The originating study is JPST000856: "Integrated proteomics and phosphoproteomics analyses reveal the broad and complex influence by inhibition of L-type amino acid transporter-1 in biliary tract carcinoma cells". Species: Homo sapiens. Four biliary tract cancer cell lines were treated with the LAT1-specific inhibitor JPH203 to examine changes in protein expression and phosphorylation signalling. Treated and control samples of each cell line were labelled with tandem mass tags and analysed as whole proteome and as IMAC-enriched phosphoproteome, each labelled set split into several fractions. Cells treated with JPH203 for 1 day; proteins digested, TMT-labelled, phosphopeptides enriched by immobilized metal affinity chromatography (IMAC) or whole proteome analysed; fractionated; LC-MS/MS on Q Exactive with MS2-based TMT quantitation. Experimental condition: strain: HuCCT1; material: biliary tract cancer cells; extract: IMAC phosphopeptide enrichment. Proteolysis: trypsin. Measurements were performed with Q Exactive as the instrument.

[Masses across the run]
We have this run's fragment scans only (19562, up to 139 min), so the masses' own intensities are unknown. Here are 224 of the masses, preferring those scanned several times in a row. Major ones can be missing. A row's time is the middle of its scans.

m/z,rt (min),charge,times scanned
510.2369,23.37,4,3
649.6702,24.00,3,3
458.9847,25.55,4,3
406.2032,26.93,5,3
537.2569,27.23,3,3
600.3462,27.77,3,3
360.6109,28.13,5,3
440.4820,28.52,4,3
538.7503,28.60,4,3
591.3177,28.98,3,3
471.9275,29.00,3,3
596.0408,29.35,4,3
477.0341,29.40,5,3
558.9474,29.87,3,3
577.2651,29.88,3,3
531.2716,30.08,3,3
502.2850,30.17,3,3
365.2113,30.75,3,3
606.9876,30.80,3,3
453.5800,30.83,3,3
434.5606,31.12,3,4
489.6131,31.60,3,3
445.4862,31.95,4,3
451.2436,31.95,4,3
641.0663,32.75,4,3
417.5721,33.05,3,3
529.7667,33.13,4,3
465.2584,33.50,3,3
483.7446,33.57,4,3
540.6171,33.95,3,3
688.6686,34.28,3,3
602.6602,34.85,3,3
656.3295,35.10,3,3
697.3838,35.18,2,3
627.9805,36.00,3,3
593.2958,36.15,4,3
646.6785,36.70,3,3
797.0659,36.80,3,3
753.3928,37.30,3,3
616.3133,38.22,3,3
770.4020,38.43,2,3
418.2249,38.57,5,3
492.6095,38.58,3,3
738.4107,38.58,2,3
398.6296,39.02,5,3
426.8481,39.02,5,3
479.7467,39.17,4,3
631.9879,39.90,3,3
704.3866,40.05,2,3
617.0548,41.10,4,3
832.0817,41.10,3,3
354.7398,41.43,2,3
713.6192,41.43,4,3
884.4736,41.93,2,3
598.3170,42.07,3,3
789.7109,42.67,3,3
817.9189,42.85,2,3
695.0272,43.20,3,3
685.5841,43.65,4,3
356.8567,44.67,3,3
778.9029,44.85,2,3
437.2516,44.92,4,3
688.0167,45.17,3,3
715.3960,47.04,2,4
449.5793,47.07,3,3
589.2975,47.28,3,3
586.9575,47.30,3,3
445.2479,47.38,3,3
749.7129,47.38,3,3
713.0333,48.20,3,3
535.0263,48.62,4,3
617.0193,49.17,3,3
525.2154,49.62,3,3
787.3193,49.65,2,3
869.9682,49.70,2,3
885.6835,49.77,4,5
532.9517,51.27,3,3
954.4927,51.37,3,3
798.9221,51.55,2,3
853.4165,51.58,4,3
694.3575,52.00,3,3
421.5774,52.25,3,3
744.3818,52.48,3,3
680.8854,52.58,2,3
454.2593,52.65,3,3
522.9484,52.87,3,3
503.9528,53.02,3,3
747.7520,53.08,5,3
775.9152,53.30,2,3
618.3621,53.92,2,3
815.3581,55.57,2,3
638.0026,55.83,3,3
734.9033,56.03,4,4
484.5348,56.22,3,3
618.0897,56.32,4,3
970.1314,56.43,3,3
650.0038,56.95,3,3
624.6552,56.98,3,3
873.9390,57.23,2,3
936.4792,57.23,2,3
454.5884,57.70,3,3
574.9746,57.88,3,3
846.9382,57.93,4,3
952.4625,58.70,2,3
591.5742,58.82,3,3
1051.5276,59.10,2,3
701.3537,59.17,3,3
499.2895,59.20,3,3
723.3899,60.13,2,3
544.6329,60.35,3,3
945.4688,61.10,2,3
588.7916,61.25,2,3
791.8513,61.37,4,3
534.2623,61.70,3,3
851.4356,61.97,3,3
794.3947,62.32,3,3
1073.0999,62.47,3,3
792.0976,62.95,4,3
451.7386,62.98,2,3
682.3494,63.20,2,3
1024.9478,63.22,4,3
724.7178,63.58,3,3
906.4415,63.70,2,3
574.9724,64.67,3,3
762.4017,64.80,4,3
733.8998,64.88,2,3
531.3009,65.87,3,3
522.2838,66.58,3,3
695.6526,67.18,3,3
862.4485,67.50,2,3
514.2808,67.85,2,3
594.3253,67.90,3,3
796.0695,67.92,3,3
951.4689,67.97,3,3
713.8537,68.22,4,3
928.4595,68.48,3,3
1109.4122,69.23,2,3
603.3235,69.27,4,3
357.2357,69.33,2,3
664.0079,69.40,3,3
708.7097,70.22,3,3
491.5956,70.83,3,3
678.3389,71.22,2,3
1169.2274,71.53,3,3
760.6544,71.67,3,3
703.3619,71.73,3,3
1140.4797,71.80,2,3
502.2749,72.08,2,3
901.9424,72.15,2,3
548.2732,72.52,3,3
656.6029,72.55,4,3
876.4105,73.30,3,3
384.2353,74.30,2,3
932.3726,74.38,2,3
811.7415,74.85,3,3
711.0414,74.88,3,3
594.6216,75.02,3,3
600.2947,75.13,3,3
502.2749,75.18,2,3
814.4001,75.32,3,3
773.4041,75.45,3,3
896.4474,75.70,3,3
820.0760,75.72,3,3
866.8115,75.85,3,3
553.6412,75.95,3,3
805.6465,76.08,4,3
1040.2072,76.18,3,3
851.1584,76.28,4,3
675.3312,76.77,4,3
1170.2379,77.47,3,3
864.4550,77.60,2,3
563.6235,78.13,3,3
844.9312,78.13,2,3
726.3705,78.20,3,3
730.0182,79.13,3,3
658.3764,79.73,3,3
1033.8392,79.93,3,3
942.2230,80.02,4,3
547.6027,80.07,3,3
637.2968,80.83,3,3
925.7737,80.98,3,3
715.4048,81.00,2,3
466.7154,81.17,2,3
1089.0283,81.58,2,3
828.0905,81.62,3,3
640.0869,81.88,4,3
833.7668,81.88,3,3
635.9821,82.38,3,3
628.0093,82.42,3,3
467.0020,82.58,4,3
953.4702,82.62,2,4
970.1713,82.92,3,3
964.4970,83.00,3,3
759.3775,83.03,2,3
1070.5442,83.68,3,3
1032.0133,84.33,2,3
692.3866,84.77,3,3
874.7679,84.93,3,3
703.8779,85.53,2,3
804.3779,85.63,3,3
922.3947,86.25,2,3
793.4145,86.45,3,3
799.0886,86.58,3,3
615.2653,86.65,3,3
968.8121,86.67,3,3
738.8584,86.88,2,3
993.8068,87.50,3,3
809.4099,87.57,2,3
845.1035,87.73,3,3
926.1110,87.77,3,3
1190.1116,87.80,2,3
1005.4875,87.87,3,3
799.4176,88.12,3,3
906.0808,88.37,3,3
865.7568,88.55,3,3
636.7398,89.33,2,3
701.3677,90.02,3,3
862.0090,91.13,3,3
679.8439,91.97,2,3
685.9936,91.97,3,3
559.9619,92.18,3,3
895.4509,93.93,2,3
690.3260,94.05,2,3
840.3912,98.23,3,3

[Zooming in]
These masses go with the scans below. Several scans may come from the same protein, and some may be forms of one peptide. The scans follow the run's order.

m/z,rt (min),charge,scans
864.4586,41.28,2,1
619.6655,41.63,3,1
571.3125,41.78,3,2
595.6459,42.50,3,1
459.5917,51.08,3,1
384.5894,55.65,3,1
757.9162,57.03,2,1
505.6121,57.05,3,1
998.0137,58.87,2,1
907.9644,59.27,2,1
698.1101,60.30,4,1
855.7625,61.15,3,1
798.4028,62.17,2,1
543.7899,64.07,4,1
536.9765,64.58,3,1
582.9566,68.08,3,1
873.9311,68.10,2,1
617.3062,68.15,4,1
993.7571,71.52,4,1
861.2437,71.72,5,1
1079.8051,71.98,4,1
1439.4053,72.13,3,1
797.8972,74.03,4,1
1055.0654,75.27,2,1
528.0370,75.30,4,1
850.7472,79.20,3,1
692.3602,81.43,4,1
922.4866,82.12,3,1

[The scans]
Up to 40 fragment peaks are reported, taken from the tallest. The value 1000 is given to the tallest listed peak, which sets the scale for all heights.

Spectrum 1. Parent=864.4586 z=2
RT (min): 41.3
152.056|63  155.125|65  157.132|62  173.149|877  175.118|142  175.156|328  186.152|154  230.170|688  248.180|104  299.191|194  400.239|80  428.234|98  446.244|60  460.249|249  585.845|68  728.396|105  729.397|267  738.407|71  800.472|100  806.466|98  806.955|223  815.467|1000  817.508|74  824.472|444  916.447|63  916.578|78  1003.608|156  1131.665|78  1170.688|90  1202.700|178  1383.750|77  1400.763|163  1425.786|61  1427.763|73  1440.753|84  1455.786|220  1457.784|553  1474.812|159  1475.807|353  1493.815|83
Candidates:
1. (tmt)-S(ph)EAQSVK(tmt)PSTR (99%)
Protein: Oxysterol-binding protein-related protein 8 (OSBPL8, Q9BZF1)
Assigned peaks:
- y1, 175.118
- intact tag, 230.170
- b2-H3PO4, 428.234
- y4, 460.249
- b7-H3PO4(2+), 585.845
- p-H3PO4(2+), 815.467
- y5, 817.508
- y6, 916.578
- y7, 1003.608
- y8, 1131.665
- b7-H3PO4, 1170.688
- y9, 1202.700

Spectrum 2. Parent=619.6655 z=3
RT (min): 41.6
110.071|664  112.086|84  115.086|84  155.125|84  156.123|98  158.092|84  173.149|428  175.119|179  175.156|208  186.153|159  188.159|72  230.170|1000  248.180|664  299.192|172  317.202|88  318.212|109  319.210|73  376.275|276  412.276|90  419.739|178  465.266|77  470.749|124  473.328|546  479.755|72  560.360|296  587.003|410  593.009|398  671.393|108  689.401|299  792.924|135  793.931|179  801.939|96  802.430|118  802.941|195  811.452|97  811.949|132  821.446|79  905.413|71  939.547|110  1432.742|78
Candidates:
1. (tmt)-S(ph)IHRDHIESPK(tmt) (95%)
Protein: Calmodulin-regulated spectrin-associated protein 2 (CAMSAP2, Q08AD1)
Assigned peaks:
- imm H, 110.071
- imm R-NH3, 112.086
- intact tag, 230.170
- y1, 376.275
- b2-H3PO4, 412.276
- y2, 473.328
- y3, 560.360
- p-H3PO4(3+), 587.003
- y4-H2O, 671.393
- y4, 689.401
- y6, 939.547

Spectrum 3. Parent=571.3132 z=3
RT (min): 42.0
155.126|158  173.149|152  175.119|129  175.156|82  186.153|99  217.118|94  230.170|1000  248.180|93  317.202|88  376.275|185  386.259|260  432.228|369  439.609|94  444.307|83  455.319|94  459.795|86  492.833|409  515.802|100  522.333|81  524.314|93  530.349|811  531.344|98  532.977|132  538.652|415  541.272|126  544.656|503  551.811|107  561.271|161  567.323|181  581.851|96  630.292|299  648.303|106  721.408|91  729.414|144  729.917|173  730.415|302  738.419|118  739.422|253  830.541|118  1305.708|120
Candidates:
1. (tmt)-SDES(ph)PK(tmt)PGK(tmt) (99%)
Protein: Anillin (ANLN, Q9NQW6)
Assigned peaks:
- intact tag, 230.170
- b1, 317.202
- y1, 376.275
- b2, 432.228
- y4(2+), 444.307
- y5(2+), 492.833
- y3, 530.349
- p-H3PO4(3+), 538.652
- b3, 561.271
- y6-H2O(2+), 567.323
- b4-H3PO4, 630.292

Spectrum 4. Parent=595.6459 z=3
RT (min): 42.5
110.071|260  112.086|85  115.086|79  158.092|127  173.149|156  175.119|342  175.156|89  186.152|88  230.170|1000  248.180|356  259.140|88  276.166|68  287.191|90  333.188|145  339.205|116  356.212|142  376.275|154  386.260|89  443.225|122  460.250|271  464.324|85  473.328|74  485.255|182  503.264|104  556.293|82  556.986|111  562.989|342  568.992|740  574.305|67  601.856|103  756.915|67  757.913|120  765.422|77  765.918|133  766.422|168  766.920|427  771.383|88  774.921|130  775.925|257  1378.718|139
Candidates:
1. (tmt)-GS(ph)EAQSVK(tmt)PSTR (65%)
2. (tmt)-GSEAQS(ph)VK(tmt)PSTR (30%)
Protein: Oxysterol-binding protein-related protein 8 (OSBPL8, Q9BZF1)
Assigned peaks for the first candidate:
- imm R-NH3, 112.086
- y1-NH3, 158.092
- y1, 175.119
- intact tag, 230.170
- y2-NH3, 259.140
- y2, 276.166
- b1, 287.191
- b2-H3PO4, 356.212
- y4-NH3, 443.225
- y4, 460.250
- b3-H3PO4, 485.255
- b4-H3PO4, 556.293
- p-H3PO4(3+), 562.989
- y9(2+), 601.856
- b6-H3PO4, 771.383

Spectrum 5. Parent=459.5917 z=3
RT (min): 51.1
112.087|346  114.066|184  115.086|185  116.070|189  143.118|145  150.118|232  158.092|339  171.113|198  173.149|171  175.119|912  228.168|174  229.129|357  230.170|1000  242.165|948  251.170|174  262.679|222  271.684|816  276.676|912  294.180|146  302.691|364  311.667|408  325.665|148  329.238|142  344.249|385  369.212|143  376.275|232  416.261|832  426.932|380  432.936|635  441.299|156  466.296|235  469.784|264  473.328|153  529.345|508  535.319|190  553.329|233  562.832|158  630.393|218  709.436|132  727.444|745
Candidates:
1. (tmt)-PRS(ph)PTLGIAR (99%)
Protein: Cell division cycle-associated protein 3 (CDCA3, Q99618)
Assigned peaks:
- imm R-NH3, 112.087
- internal-LG-CO, 143.118
- y1-NH3, 158.092
- internal-LG, 171.113
- y1, 175.119
- y2-NH3, 229.129
- intact tag, 230.170
- b2(2+), 242.165
- b3-H3PO4(2+), 276.676
- b3(2+), 325.665
- internal-PTLG, 369.212
- y4, 416.261
- p-H3PO4(3+), 426.932
- b2-NH3, 466.296
- y5, 529.345
- y6, 630.393
- y7-H2O, 709.436
- y7, 727.444

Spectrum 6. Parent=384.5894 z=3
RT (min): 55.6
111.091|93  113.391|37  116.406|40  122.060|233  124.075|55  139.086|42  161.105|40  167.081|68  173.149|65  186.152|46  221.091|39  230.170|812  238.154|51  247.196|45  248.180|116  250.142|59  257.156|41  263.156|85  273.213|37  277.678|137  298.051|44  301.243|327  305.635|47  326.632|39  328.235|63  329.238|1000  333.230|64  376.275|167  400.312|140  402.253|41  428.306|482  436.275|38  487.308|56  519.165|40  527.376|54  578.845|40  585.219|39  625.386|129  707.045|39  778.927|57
Candidates: no confident match

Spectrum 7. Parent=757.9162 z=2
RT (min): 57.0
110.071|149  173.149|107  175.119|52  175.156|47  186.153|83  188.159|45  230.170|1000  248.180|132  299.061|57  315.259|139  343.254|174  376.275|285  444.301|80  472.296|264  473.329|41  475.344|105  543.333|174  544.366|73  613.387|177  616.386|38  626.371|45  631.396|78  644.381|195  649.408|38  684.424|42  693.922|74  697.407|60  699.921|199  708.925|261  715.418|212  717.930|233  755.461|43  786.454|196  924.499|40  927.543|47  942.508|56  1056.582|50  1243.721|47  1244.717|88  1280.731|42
Candidates:
1. (tmt)-LEATAASS(ph)VK(tmt) (90%)
2. (tmt)-LEATAAS(ph)SVK(tmt) (10%)
Protein: Anillin (ANLN, Q9NQW6)
Assigned peaks for the first candidate:
- intact tag, 230.170
- a1, 315.259
- b1, 343.254
- y1, 376.275
- a2, 444.301
- b2, 472.296
- y2, 475.344
- b3, 543.333
- y3-H3PO4, 544.366
- a4, 616.386
- b4-H2O, 626.371
- y4-H3PO4, 631.396
- b4, 644.381
- b5-H2O, 697.407
- p-H3PO4(2+), 708.925
- b5, 715.418
- b6, 786.454
- b8-H3PO4, 942.508

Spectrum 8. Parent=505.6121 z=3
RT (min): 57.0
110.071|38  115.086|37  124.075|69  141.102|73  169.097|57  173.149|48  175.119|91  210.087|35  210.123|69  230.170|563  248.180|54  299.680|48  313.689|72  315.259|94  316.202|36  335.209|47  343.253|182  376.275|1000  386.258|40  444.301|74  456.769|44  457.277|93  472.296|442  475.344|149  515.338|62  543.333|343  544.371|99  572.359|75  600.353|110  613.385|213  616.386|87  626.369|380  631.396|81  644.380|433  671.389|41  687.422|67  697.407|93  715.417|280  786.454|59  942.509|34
Same neutral mass as scan 7, at another charge and at about the same time. The peaks in common include scan 7's b1, b2, b3, b4, b5, b6, y1 and y2.
Candidates:
1. (tmt)-LEATAASS(ph)VK(tmt) (80%)
2. (tmt)-LEATAAS(ph)SVK(tmt) (20%)
Protein: Anillin (ANLN, Q9NQW6)
Assigned peaks for the first candidate:
- intact tag, 230.170
- a1, 315.259
- y4-H3PO4(2+), 316.202
- b1, 343.253
- y1, 376.275
- a2, 444.301
- b2, 472.296
- y2, 475.344
- a3, 515.338
- b3, 543.333
- a4, 616.386
- b4-H2O, 626.369
- y4-H3PO4, 631.396
- b4, 644.380
- a5, 687.422
- b5-H2O, 697.407
- b5, 715.417
- b6, 786.454
- b8-H3PO4, 942.509

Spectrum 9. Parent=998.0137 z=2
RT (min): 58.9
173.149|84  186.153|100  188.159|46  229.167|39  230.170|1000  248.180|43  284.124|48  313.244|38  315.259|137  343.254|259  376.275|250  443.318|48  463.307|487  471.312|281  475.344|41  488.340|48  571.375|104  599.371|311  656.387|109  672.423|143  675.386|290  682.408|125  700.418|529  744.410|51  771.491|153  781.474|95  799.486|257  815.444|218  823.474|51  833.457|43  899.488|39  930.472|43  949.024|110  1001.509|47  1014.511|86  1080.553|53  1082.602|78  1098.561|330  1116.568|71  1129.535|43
Candidates:
1. (tmt)-LQQTVPADAS(ph)PDSK(tmt) (99%)
Protein: E3 ubiquitin-protein ligase Topors (TOPORS, Q9NS56)
Assigned peaks:
- intact tag, 230.170
- internal-PAD, 284.124
- a1, 315.259
- b1, 343.254
- y1, 376.275
- a2, 443.318
- y2, 463.307
- b2, 471.312
- a3, 571.375
- b3, 599.371
- a4, 672.423
- y4, 675.386
- b4-H2O, 682.408
- b4, 700.418
- y5-H3PO4, 744.410
- a5, 771.491
- b5-H2O, 781.474
- b5, 799.486
- y6-H3PO4, 815.444
- y7-H3PO4, 930.472
- p-H3PO4(2+), 949.024
- y8-H3PO4, 1001.509
- b8, 1082.602
- y9-H3PO4, 1098.561

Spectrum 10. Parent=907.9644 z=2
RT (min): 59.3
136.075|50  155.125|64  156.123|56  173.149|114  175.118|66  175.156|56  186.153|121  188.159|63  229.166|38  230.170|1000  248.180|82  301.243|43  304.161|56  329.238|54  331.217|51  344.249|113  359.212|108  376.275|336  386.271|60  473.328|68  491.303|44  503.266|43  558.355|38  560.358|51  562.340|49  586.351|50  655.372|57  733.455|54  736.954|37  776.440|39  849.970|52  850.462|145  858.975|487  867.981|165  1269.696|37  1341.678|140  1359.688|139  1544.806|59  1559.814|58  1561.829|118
Candidates:
1. (tmt)-RAES(ph)MLQQADK(tmt) (99%)
Protein: Plastin-3 (PLS3, P13797)
Assigned peaks:
- intact tag, 230.170
- y1, 376.275
- b1, 386.271
- y2, 491.303
- a3, 558.355
- y3, 562.340
- b3, 586.351
- b4-H3PO4, 655.372
- p-H3PO4(2+), 858.975
- b10-H3PO4, 1341.678

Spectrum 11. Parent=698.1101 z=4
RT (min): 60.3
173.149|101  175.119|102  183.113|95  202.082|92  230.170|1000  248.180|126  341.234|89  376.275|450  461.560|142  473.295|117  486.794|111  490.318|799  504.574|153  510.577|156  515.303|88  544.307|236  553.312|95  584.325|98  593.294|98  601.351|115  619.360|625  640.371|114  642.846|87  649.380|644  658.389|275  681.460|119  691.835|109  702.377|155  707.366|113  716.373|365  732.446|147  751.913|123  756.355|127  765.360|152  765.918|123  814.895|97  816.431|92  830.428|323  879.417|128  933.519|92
Candidates:
1. (tmt)-K(tmt)RC(cam)S(ph)DNTEVEVSNLENK(tmt) (98%)
Protein: Anillin (ANLN, Q9NQW6)
Assigned peaks:
- internal-SN, 202.082
- intact tag, 230.170
- y1, 376.275
- y2-NH3, 473.295
- b4-H3PO4(2+), 486.794
- y2, 490.318
- b8(3+), 510.577
- b5-H3PO4(2+), 544.307
- b5(2+), 593.294
- y3-H2O, 601.351
- y3, 619.360
- b7-H2O(2+), 691.835
- b8-H3PO4(2+), 716.373
- y4, 732.446
- b8-H2O(2+), 756.355
- b8(2+), 765.360
- b9(2+), 814.895
- b10-H3PO4(2+), 830.428
- b10(2+), 879.417
- y6, 933.519

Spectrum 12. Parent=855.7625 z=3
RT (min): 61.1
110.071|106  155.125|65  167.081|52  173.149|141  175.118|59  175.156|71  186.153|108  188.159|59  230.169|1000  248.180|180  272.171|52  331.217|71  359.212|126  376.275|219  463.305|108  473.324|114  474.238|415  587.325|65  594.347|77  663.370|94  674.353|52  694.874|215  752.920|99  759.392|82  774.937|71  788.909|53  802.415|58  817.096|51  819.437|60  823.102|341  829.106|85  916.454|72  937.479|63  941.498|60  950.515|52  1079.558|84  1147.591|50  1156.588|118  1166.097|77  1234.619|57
Candidates:
1. (tmt)-EDISQNK(tmt)DESSLS(ph)MSK(tmt) (80%)
2. (tmt)-EDISQNK(tmt)DESS(ph)LSMSK(tmt) (10%)
3. (tmt)-EDISQNK(tmt)DES(ph)SLSMSK(tmt) (5%)
Protein: Oxysterol-binding protein-related protein 8 (OSBPL8, Q9BZF1)
Assigned peaks for the first candidate:
- intact tag, 230.169
- a1, 331.217
- b1, 359.212
- y1, 376.275
- y2, 463.305
- b2, 474.238
- b3, 587.325
- y3, 594.347
- y4-H3PO4, 663.370
- b4, 674.353
- b8(2+), 694.874
- b9(2+), 759.392
- b5, 802.415
- p-H3PO4(3+), 823.102
- b6, 916.454
- b13-H3PO4(2+), 937.479
- y7-H3PO4, 950.515
- y8-H3PO4, 1079.558

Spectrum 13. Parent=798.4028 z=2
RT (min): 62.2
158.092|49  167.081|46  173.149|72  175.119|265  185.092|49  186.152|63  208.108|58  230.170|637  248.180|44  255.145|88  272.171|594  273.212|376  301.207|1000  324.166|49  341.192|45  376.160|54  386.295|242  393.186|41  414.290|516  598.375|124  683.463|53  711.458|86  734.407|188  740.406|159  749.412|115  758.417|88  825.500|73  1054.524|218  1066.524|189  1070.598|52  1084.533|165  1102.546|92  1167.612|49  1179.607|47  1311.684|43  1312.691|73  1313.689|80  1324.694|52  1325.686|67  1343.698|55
Candidates:
1. (tmt)-ALPSLNTGSSS(ph)PR (98%)
Protein: TRAF-type zinc finger domain-containing protein 1 (TRAFD1, O14545)
Assigned peaks:
- y1-NH3, 158.092
- internal-PS-H2O, 167.081
- y1, 175.119
- internal-PS, 185.092
- intact tag, 230.170
- y2-NH3, 255.145
- y2, 272.171
- a1, 273.212
- b1, 301.207
- y3-H3PO4, 341.192
- a2, 386.295
- b2, 414.290
- b4, 598.375
- a5, 683.463
- b5, 711.458
- p-H3PO4(2+), 749.412
- b6, 825.500
- b9, 1070.598
- y11-H3PO4, 1084.533

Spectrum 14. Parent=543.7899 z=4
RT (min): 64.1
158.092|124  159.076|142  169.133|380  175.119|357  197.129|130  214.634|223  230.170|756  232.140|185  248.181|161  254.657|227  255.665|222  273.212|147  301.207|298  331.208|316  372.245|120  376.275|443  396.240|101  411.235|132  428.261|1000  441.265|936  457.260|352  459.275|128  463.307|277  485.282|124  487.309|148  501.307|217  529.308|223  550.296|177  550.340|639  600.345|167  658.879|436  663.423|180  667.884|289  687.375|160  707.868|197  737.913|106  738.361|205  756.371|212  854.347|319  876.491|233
Candidates:
1. (tmt)-AAS(ph)PPRPLLSN(deam)ASATPVGR (90%)
Protein: Anillin (ANLN, Q9NQW6)
Assigned peaks:
- y1-NH3, 158.092
- internal-AS, 159.076
- internal-PV-CO, 169.133
- y1, 175.119
- internal-PV, 197.129
- y4(2+), 214.634
- intact tag, 230.170
- y2, 232.140
- a1, 273.212
- b1, 301.207
- y3, 331.208
- b2, 372.245
- b6-H3PO4(2+), 396.240
- y4-NH3, 411.235
- y4, 428.261
- b3-H3PO4, 441.265
- b8-H3PO4(2+), 501.307
- y5, 529.308
- b8(2+), 550.296
- y6, 600.345
- b11-H3PO4(2+), 658.879
- y7, 687.375
- b11(2+), 707.868
- b13-H3PO4(2+), 737.913

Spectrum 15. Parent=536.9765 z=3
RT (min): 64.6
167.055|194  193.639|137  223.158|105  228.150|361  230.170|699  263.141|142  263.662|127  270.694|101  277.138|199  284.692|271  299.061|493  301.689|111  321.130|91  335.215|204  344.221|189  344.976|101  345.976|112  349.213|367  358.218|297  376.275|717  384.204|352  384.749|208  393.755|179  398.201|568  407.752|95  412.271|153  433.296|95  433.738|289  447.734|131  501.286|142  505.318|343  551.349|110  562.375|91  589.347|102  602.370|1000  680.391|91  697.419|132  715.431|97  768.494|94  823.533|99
Candidates:
1. (tmt)-RS(ph)LEVIPEK(tmt) (99%)
Protein: Inactive phospholipase C-like protein 2 (PLCL2, Q9UPR0)
Assigned peaks:
- b1(2+), 193.639
- b2-H3PO4(2+), 228.150
- intact tag, 230.170
- b2(2+), 277.138
- b3-H3PO4(2+), 284.692
- y3(2+), 301.689
- b4-H3PO4(2+), 349.213
- y1, 376.275
- b4(2+), 398.201
- b5(2+), 447.734
- y2, 505.318
- y3, 602.370
- b4-H3PO4, 697.419

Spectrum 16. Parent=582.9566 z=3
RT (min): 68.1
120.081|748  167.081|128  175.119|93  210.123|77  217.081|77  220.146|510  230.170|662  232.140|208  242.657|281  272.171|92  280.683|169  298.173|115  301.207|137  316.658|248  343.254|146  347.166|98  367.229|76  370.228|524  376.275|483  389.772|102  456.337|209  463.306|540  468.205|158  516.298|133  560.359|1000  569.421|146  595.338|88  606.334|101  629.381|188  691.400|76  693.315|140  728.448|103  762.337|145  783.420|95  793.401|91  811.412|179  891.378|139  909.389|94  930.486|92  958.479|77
Candidates:
1. (tmt)-AS(ph)PQSEFMPSK(tmt) (99%)
Protein: Anillin (ANLN, Q9NQW6)
Assigned peaks:
- imm F, 120.081
- internal-SE, 217.081
- intact tag, 230.170
- y3-NH3(2+), 272.171
- y3(2+), 280.683
- b1, 301.207
- b2-H3PO4, 370.228
- y1, 376.275
- y2, 463.306
- b2, 468.205
- y3, 560.359
- b4-H3PO4, 595.338
- y4, 691.400
- b4, 693.315
- b5-H2O, 762.337
- b6-H3PO4, 811.412
- b6-H2O, 891.378
- b6, 909.389
- b7-H3PO4, 958.479

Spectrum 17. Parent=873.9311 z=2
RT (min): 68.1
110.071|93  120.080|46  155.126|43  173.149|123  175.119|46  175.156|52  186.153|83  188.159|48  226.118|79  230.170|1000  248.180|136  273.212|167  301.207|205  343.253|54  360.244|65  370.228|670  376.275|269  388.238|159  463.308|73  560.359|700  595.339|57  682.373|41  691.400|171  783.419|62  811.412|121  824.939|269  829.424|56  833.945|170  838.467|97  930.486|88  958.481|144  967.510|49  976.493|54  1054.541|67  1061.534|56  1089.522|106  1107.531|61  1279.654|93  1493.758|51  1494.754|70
Same neutral mass as scan 16, at another charge and at about the same time. The peaks in common include that scan's b1, y1, y2, y3 and y4.
Candidates:
1. (tmt)-AS(ph)PQSEFMPSK(tmt) (99%)
Protein: Anillin (ANLN, Q9NQW6)
Assigned peaks:
- imm F, 120.080
- internal-PQ, 226.118
- intact tag, 230.170
- a1, 273.212
- b1, 301.207
- b2-H3PO4, 370.228
- y1, 376.275
- y2, 463.308
- y3, 560.359
- b4-H3PO4, 595.339
- b5-H3PO4, 682.373
- y4, 691.400
- b6-H3PO4, 811.412
- p-H3PO4(2+), 824.939
- y5, 838.467
- b7-H3PO4, 958.481
- y6, 967.510
- y7, 1054.541
- b8-H3PO4, 1089.522
- y9, 1279.654

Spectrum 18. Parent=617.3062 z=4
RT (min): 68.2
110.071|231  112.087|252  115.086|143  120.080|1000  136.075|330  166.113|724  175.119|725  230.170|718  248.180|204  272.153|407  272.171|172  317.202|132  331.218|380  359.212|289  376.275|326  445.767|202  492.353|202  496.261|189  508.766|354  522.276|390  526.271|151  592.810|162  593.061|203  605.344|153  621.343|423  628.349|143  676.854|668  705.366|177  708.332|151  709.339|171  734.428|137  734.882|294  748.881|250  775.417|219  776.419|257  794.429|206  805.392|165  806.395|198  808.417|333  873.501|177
Candidates:
1. (tmt)-EYVLRPSYN(deam)GS(ph)FVTPDRR (80%)
2. (tmt)-EYVLRPSYNGSFVT(ph)PDRR as its M+1 isotope (5%)
Protein: E3 ubiquitin-protein ligase Topors (TOPORS, Q9NS56)
Assigned peaks for the first candidate:
- imm R-NH3, 112.087
- imm F, 120.080
- imm Y, 136.075
- y2(2+), 166.113
- y1, 175.119
- intact tag, 230.170
- y4(2+), 272.153
- y2, 331.218
- b1, 359.212
- b5(2+), 445.767
- y9-H3PO4(2+), 508.766
- b2, 522.276
- y4-NH3, 526.271
- p-H3PO4(4+), 592.810
- p-H3PO4(4+) isotope, 593.061
- b3, 621.343
- b9(2+), 676.854
- b10(2+), 705.366
- b4, 734.428
- b5-NH3, 873.501

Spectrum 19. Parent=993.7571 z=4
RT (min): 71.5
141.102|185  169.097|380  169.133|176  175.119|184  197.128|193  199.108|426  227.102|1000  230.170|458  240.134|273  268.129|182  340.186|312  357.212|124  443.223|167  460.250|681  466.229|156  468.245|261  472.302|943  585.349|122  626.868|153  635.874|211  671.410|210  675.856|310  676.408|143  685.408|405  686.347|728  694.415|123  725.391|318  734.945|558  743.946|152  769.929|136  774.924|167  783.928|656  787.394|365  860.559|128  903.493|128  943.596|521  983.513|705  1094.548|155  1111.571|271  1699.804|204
Candidates:
1. (tmt)-SSVK(tmt)T(ph)PETVVPAAPELQPSTSTDQPVTPEPTSR (85%)
2. none of these (15%)
Protein: Mediator of DNA damage checkpoint protein 1 (MDC1, Q14676)
Assigned peaks:
- internal-PA-CO, 141.102
- internal-PA, 169.097
- internal-VP-CO, 169.133
- y1, 175.119
- internal-VP, 197.128
- internal-TP, 199.108
- internal-PE, 227.102
- intact tag, 230.170
- internal-PAA, 240.134
- internal-PEL, 340.186
- y4-NH3, 443.223
- y4, 460.250
- internal-PAAPE, 466.229
- internal-PELQ, 468.245
- b5-H3PO4(2+), 472.302
- b7-H3PO4(2+), 585.349
- b8-H3PO4(2+), 635.874
- b8-H2O(2+), 675.856
- b9-H3PO4(2+), 685.408
- y6, 686.347
- b9-H2O(2+), 725.391
- b10-H3PO4(2+), 734.945
- b10-H2O(2+), 774.924
- b10(2+), 783.928
- y7, 787.394
- b4, 860.559
- b13(2+), 903.493
- b5-H3PO4, 943.596
- y9, 983.513
- y10-NH3, 1094.548
- y10, 1111.571
- y16, 1699.804

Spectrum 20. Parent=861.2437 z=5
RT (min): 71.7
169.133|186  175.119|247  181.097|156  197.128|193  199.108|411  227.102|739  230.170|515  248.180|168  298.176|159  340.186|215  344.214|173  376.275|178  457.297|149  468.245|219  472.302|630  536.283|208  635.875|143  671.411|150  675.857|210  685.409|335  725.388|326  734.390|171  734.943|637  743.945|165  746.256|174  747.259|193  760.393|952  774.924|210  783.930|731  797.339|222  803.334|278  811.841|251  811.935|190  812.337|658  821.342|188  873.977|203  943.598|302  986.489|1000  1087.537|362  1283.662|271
Candidates:
1. (tmt)-SSVK(tmt)T(ph)PETVVPTAPELQPSTSTDQPVTPEPTSQATR (60%)
2. (tmt)-SS(ph)VK(tmt)TPETVVPTAPELQPSTSTDQPVTPEPTSQATR (15%)
3. (tmt)-S(ph)SVK(tmt)TPETVVPTAPELQPSTSTDQPVTPEPTSQATR (15%)
Protein: Mediator of DNA damage checkpoint protein 1 (MDC1, Q14676)
Assigned peaks for the first candidate:
- internal-VP-CO, 169.133
- y1, 175.119
- internal-PT-H2O, 181.097
- internal-VP, 197.128
- internal-PT, 199.108
- internal-PE, 227.102
- intact tag, 230.170
- internal-VPT, 298.176
- internal-PEL, 340.186
- internal-PELQ, 468.245
- b5-H3PO4(2+), 472.302
- b8-H3PO4(2+), 635.875
- b8-H2O(2+), 675.857
- b9-H3PO4(2+), 685.409
- b9-H2O(2+), 725.388
- b9(2+), 734.390
- b10-H3PO4(2+), 734.943
- y7, 760.393
- b10-H2O(2+), 774.924
- b10(2+), 783.930
- b12-H2O(2+), 873.977
- b5-H3PO4, 943.598
- y9, 986.489
- y10, 1087.537
- y12, 1283.662

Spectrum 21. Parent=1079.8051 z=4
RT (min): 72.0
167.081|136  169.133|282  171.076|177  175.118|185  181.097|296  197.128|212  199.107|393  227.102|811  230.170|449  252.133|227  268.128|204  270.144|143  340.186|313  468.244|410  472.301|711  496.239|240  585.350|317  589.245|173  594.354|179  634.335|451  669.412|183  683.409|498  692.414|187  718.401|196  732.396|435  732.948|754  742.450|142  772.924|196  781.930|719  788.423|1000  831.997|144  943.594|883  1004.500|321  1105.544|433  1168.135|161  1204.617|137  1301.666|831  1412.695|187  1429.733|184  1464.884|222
Candidates:
1. (tmt)-SSVK(tmt)T(ph)PEPVVPTAPELQPSTSTDQPVTSEPTSQVTR (55%)
2. (tmt)-S(ph)SVK(tmt)TPEPVVPTAPELQPSTSTDQPVTSEPTSQVTR (20%)
3. (tmt)-SS(ph)VK(tmt)TPEPVVPTAPELQPSTSTDQPVTSEPTSQVTR (15%)
Protein: Mediator of DNA damage checkpoint protein 1 (MDC1, Q14676)
Assigned peaks for the first candidate:
- internal-PV-CO, 169.133
- y1, 175.118
- internal-PT-H2O, 181.097
- internal-PV, 197.128
- internal-PT, 199.107
- internal-PE, 227.102
- intact tag, 230.170
- internal-PTA-H2O, 252.133
- internal-PTA, 270.144
- internal-PEL, 340.186
- internal-PELQ, 468.244
- b5-H3PO4(2+), 472.301
- internal-PTAPE, 496.239
- b7-H3PO4(2+), 585.350
- internal-PSTSTD, 589.245
- b7(2+), 634.335
- b9-H3PO4(2+), 683.409
- b9(2+), 732.396
- b10-H3PO4(2+), 732.948
- b10-H2O(2+), 772.924
- b10(2+), 781.930
- y7, 788.423
- b12-H3PO4(2+), 831.997
- b5-H3PO4, 943.594
- y9, 1004.500
- y10, 1105.544
- y11, 1204.617
- y12, 1301.666
- y13-NH3, 1412.695
- y13, 1429.733
- b10-H3PO4, 1464.884

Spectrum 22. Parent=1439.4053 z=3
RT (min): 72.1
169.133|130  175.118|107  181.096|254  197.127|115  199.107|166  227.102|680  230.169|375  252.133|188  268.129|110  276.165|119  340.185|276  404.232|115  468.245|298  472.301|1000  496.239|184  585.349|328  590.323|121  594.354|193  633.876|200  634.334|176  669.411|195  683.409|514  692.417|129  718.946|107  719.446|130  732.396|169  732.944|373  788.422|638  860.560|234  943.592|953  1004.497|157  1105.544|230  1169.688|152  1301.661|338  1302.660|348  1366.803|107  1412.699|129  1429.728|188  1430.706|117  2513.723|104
Candidates:
1. (tmt)-SSVK(tmt)T(ph)PEPVVPTAPELQPSTSTDQPVTSEPTSQVTR (90%)
Protein: Mediator of DNA damage checkpoint protein 1 (MDC1, Q14676)
Assigned peaks:
- internal-PV-CO, 169.133
- y1, 175.118
- internal-PT-H2O, 181.096
- internal-PV, 197.127
- internal-PT, 199.107
- internal-PE, 227.102
- intact tag, 230.169
- y2, 276.165
- internal-PEL, 340.185
- b2, 404.232
- internal-PELQ, 468.245
- b5-H3PO4(2+), 472.301
- internal-PTAPE, 496.239
- b7-H3PO4(2+), 585.349
- y5, 590.323
- b8-H3PO4(2+), 633.876
- b7(2+), 634.334
- b9-H3PO4(2+), 683.409
- b9(2+), 732.396
- b10-H3PO4(2+), 732.944
- y7, 788.422
- b4, 860.560
- b5-H3PO4, 943.592
- y9, 1004.497
- y10, 1105.544
- b7-H3PO4, 1169.688
- y12, 1301.661
- y12 isotope, 1302.660
- y13-NH3, 1412.699
- y13, 1429.728

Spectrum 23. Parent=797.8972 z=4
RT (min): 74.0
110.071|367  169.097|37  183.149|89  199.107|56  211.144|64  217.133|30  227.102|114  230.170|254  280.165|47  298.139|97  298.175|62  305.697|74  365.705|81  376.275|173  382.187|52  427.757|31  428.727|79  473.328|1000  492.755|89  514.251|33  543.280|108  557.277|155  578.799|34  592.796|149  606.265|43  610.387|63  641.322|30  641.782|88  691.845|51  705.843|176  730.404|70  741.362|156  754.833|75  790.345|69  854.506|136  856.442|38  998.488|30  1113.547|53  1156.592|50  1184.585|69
Candidates:
1. (tmt)-TRQDGS(ph)QEAPEAPLSSELEPFHPK(tmt) (95%)
Protein: Mediator of DNA damage checkpoint protein 1 (MDC1, Q14676)
Assigned peaks:
- imm H, 110.071
- internal-AP, 169.097
- internal-PL-CO, 183.149
- internal-PE-CO, 199.107
- internal-PL, 211.144
- internal-PE, 227.102
- intact tag, 230.170
- internal-PLS-H2O, 280.165
- internal-EAP, 298.139
- internal-PLS, 298.175
- y3(2+), 305.697
- b4(2+), 365.705
- y1, 376.275
- internal-PFH, 382.187
- y5(2+), 427.757
- b6-H3PO4(2+), 428.727
- y2, 473.328
- b7-H3PO4(2+), 492.755
- internal-PLSSE, 514.251
- b8-H3PO4(2+), 557.277
- b9-H3PO4(2+), 592.796
- b8(2+), 606.265
- y3, 610.387
- b10-H3PO4(2+), 641.322
- b9(2+), 641.782
- b11-H3PO4(2+), 705.843
- b4, 730.404
- b12-H3PO4(2+), 741.362
- b11(2+), 754.833
- b12(2+), 790.345
- y5, 854.506
- b6-H3PO4, 856.442
- b8-H3PO4, 1113.547
- b9-H3PO4, 1184.585

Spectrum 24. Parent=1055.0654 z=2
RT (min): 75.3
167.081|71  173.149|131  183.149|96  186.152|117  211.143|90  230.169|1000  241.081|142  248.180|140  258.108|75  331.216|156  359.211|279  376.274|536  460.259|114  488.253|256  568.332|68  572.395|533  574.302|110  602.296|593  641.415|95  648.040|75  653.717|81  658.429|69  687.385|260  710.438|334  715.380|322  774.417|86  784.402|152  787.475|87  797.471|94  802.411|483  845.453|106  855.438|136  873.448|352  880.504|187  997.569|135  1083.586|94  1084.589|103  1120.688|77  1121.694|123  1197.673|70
Candidates:
1. (tmt)-EENISAPLISSS(ph)PVK(tmt) (85%)
2. (tmt)-EENISAPLIS(ph)SSPVK(tmt) (10%)
3. (tmt)-EENISAPLISS(ph)SPVK(tmt) (5%)
Protein: FERM domain-containing protein 3 (FRMD3, A2A2Y4)
Assigned peaks for the first candidate:
- internal-PL-CO, 183.149
- internal-PL, 211.143
- intact tag, 230.169
- a1, 331.216
- b1, 359.211
- y1, 376.274
- a2, 460.259
- b2, 488.253
- y3, 572.395
- a3, 574.302
- b3, 602.296
- y4-H3PO4, 641.415
- a4, 687.385
- b4, 715.380
- a5, 774.417
- b5-H2O, 784.402
- b5, 802.411
- a6, 845.453
- b6-H2O, 855.438
- b6, 873.448
- b8, 1083.586
- b8 isotope, 1084.589

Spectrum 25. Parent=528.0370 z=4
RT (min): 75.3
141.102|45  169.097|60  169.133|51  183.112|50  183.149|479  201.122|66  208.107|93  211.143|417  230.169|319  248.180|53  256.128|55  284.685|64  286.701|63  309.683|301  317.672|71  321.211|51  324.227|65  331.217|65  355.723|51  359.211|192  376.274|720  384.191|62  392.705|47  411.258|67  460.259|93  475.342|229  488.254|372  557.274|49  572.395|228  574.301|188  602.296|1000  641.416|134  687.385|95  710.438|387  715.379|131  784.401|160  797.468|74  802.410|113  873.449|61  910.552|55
Same neutral mass as scan 24, in a different charge state and at about the same time. Shared peaks include scan 24's b1, b2, b3, b4, b5, b6, y1 and y3.
Candidates:
1. (tmt)-EENISAPLISSS(ph)PVK(tmt) (95%)
Protein: FERM domain-containing protein 3 (FRMD3, A2A2Y4)
Assigned peaks:
- internal-AP-CO, 141.102
- internal-AP, 169.097
- internal-IS-H2O, 183.112
- internal-PL-CO, 183.149
- internal-IS, 201.122
- internal-PL, 211.143
- intact tag, 230.169
- internal-SAP, 256.128
- y3(2+), 286.701
- y4-H3PO4(2+), 321.211
- internal-PLI, 324.227
- a1, 331.217
- b1, 359.211
- y1, 376.274
- internal-PLIS, 411.258
- a2, 460.259
- y2, 475.342
- b2, 488.254
- y3, 572.395
- a3, 574.301
- b3, 602.296
- y4-H3PO4, 641.416
- a4, 687.385
- b4, 715.379
- b5-H2O, 784.401
- b5, 802.410
- b6, 873.449

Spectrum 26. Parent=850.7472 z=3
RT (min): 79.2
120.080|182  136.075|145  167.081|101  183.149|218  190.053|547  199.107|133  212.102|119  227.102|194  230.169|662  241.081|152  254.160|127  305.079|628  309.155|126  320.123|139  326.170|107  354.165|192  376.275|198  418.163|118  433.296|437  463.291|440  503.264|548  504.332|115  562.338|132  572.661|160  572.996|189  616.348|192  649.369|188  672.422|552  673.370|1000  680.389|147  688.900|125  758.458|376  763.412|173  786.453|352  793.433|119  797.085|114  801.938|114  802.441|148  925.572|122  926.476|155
Candidates:
1. (ac)-M(ox)DLFGDLPEPERS(ph)PRPAAGK(tmt) (98%)
Protein: Integrin-linked kinase-associated serine/threonine phosphatase 2C (ILKAP, Q9H0C8)
Assigned peaks:
- imm F, 120.080
- b1, 190.053
- intact tag, 230.169
- b2-CH4SO, 241.081
- b2, 305.079
- internal-FGD, 320.123
- internal-DLP, 326.170
- b3-CH4SO, 354.165
- y1, 376.275
- b3, 418.163
- y2, 433.296
- y7(2+), 463.291
- y3, 504.332
- y5, 672.422
- y11-H3PO4(2+), 688.900
- y7, 925.572

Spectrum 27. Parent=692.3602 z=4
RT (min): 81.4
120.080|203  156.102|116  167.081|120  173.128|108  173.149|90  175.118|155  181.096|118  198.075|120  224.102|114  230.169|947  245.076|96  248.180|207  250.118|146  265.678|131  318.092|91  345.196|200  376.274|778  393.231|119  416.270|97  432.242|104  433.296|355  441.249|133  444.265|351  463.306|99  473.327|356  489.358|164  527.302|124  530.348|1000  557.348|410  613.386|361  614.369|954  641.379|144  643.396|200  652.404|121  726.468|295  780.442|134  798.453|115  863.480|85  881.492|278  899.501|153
Candidates:
1. (tmt)-DVLGPSTVVANSDESQLLT(ph)PGK(tmt) as its M+1 isotope (98%)
Protein: Oxysterol-binding protein-related protein 8 (OSBPL8, Q9BZF1)
Assigned peaks:
- intact tag, 230.169
- internal-DE, 245.076
- y3(2+), 265.678
- b1, 345.196
- y1, 376.274
- a2, 416.270
- y2, 433.296
- b2, 444.265
- y3, 530.348
- b3, 557.348
- y4-H3PO4, 613.386
- b4, 614.369
- y5-H3PO4, 726.468
- b6-H2O, 780.442
- b6, 798.453
- b7-H2O, 881.492
- b7, 899.501

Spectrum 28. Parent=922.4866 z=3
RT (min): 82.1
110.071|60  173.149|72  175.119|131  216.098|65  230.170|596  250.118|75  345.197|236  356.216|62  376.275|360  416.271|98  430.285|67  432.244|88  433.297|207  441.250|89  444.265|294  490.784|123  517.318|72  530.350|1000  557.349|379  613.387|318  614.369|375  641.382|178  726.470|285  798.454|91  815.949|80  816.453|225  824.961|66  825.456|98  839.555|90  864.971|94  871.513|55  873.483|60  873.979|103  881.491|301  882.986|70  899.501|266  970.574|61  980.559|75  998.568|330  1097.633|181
Candidates:
1. (tmt)-DVLGPSTVVANSDESQLLT(ph)PGK(tmt) (99%)
Protein: Oxysterol-binding protein-related protein 8 (OSBPL8, Q9BZF1)
Assigned peaks:
- internal-SQ, 216.098
- intact tag, 230.170
- b1, 345.197
- y1, 376.275
- a2, 416.271
- y2, 433.297
- b2, 444.265
- y3, 530.350
- b3, 557.349
- y4-H3PO4, 613.387
- b4, 614.369
- y5-H3PO4, 726.470
- b6, 798.454
- y6-H3PO4, 839.555
- a7, 871.513
- b7-H2O, 881.491
- b7, 899.501
- a8, 970.574
- b8-H2O, 980.559
- b8, 998.568
- b9, 1097.633

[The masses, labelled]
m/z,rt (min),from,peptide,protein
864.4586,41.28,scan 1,(tmt)-S(ph)EAQSVK(tmt)PSTR,OSBPL8
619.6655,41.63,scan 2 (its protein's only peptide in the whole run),(tmt)-S(ph)IHRDHIESPK(tmt),CAMSAP2 (rests on one peptide)
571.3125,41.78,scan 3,(tmt)-SDES(ph)PK(tmt)PGK(tmt),ANLN
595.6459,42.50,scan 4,(tmt)-GS(ph)EAQSVK(tmt)PSTR (site uncertain),OSBPL8
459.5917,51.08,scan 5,(tmt)-PRS(ph)PTLGIAR,CDCA3
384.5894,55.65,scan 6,unlabelled,-
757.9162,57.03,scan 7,(tmt)-LEATAASS(ph)VK(tmt) (site uncertain),ANLN
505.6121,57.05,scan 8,(tmt)-LEATAASS(ph)VK(tmt) (site uncertain),ANLN
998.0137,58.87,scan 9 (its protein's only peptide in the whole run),(tmt)-LQQTVPADAS(ph)PDSK(tmt),TOPORS (rests on one peptide)
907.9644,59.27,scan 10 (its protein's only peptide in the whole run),(tmt)-RAES(ph)MLQQADK(tmt),PLS3 (rests on one peptide)
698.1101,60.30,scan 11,(tmt)-K(tmt)RC(cam)S(ph)DNTEVEVSNLENK(tmt),ANLN
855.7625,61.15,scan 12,(tmt)-EDISQNK(tmt)DESSLS(ph)MSK(tmt) (site uncertain),OSBPL8
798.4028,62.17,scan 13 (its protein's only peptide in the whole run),(tmt)-ALPSLNTGSSS(ph)PR,TRAFD1 (rests on one peptide)
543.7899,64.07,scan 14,(tmt)-AAS(ph)PPRPLLSN(deam)ASATPVGR,ANLN
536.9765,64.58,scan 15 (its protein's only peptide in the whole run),(tmt)-RS(ph)LEVIPEK(tmt),PLCL2 (rests on one peptide)
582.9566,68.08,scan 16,(tmt)-AS(ph)PQSEFMPSK(tmt),ANLN
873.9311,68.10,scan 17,(tmt)-AS(ph)PQSEFMPSK(tmt),ANLN
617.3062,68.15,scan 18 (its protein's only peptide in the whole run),(tmt)-EYVLRPSYN(deam)GS(ph)FVTPDRR (modification uncertain),TOPORS (rests on one peptide)
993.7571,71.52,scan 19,(tmt)-SSVK(tmt)T(ph)PETVVPAAPELQPSTSTDQPVTPEPTSR,MDC1
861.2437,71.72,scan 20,(tmt)-SSVK(tmt)T(ph)PETVVPTAPELQPSTSTDQPVTPEPTSQATR (site uncertain),MDC1
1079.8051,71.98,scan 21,(tmt)-SSVK(tmt)T(ph)PEPVVPTAPELQPSTSTDQPVTSEPTSQVTR (site uncertain),MDC1
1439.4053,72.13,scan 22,(tmt)-SSVK(tmt)T(ph)PEPVVPTAPELQPSTSTDQPVTSEPTSQVTR,MDC1
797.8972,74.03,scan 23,(tmt)-TRQDGS(ph)QEAPEAPLSSELEPFHPK(tmt),MDC1
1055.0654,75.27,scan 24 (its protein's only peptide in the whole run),(tmt)-EENISAPLISSS(ph)PVK(tmt) (site uncertain),FRMD3 (rests on one peptide)
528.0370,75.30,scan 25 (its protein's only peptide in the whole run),(tmt)-EENISAPLISSS(ph)PVK(tmt),FRMD3 (rests on one peptide)
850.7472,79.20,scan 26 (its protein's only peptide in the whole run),(ac)-M(ox)DLFGDLPEPERS(ph)PRPAAGK(tmt),ILKAP (rests on one peptide)
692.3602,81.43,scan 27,(tmt)-DVLGPSTVVANSDESQLLT(ph)PGK(tmt) as its M+1 isotope,OSBPL8
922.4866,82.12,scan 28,(tmt)-DVLGPSTVVANSDESQLLT(ph)PGK(tmt),OSBPL8

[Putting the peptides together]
- Scans 1, 4, 12, 27 and 28: 4 peptides of Oxysterol-binding protein-related protein 8 (OSBPL8, Q9BZF1). These scans cover residues 21-42, 79-94 and 809-820 of its 889 residues.
- Scans 3, 7, 8, 11, 14, 16 and 17: 5 peptides of Anillin (ANLN, Q9NQW6). These scans cover residues 69-85, 134-143, 180-198, 639-647 and 791-801 of its 1124 residues.
- Scans 9 and 18: 2 peptides of E3 ubiquitin-protein ligase Topors (TOPORS, Q9NS56). These scans cover residues 89-102 and 160-177 of its 1045 residues.
- Scans 19, 20, 21, 22 and 23: 4 peptides of Mediator of DNA damage checkpoint protein 1 (MDC1, Q14676). These scans cover residues 1081-1104, 1153-1188, 1440-1475 and 1522-1554 of its 2089 residues.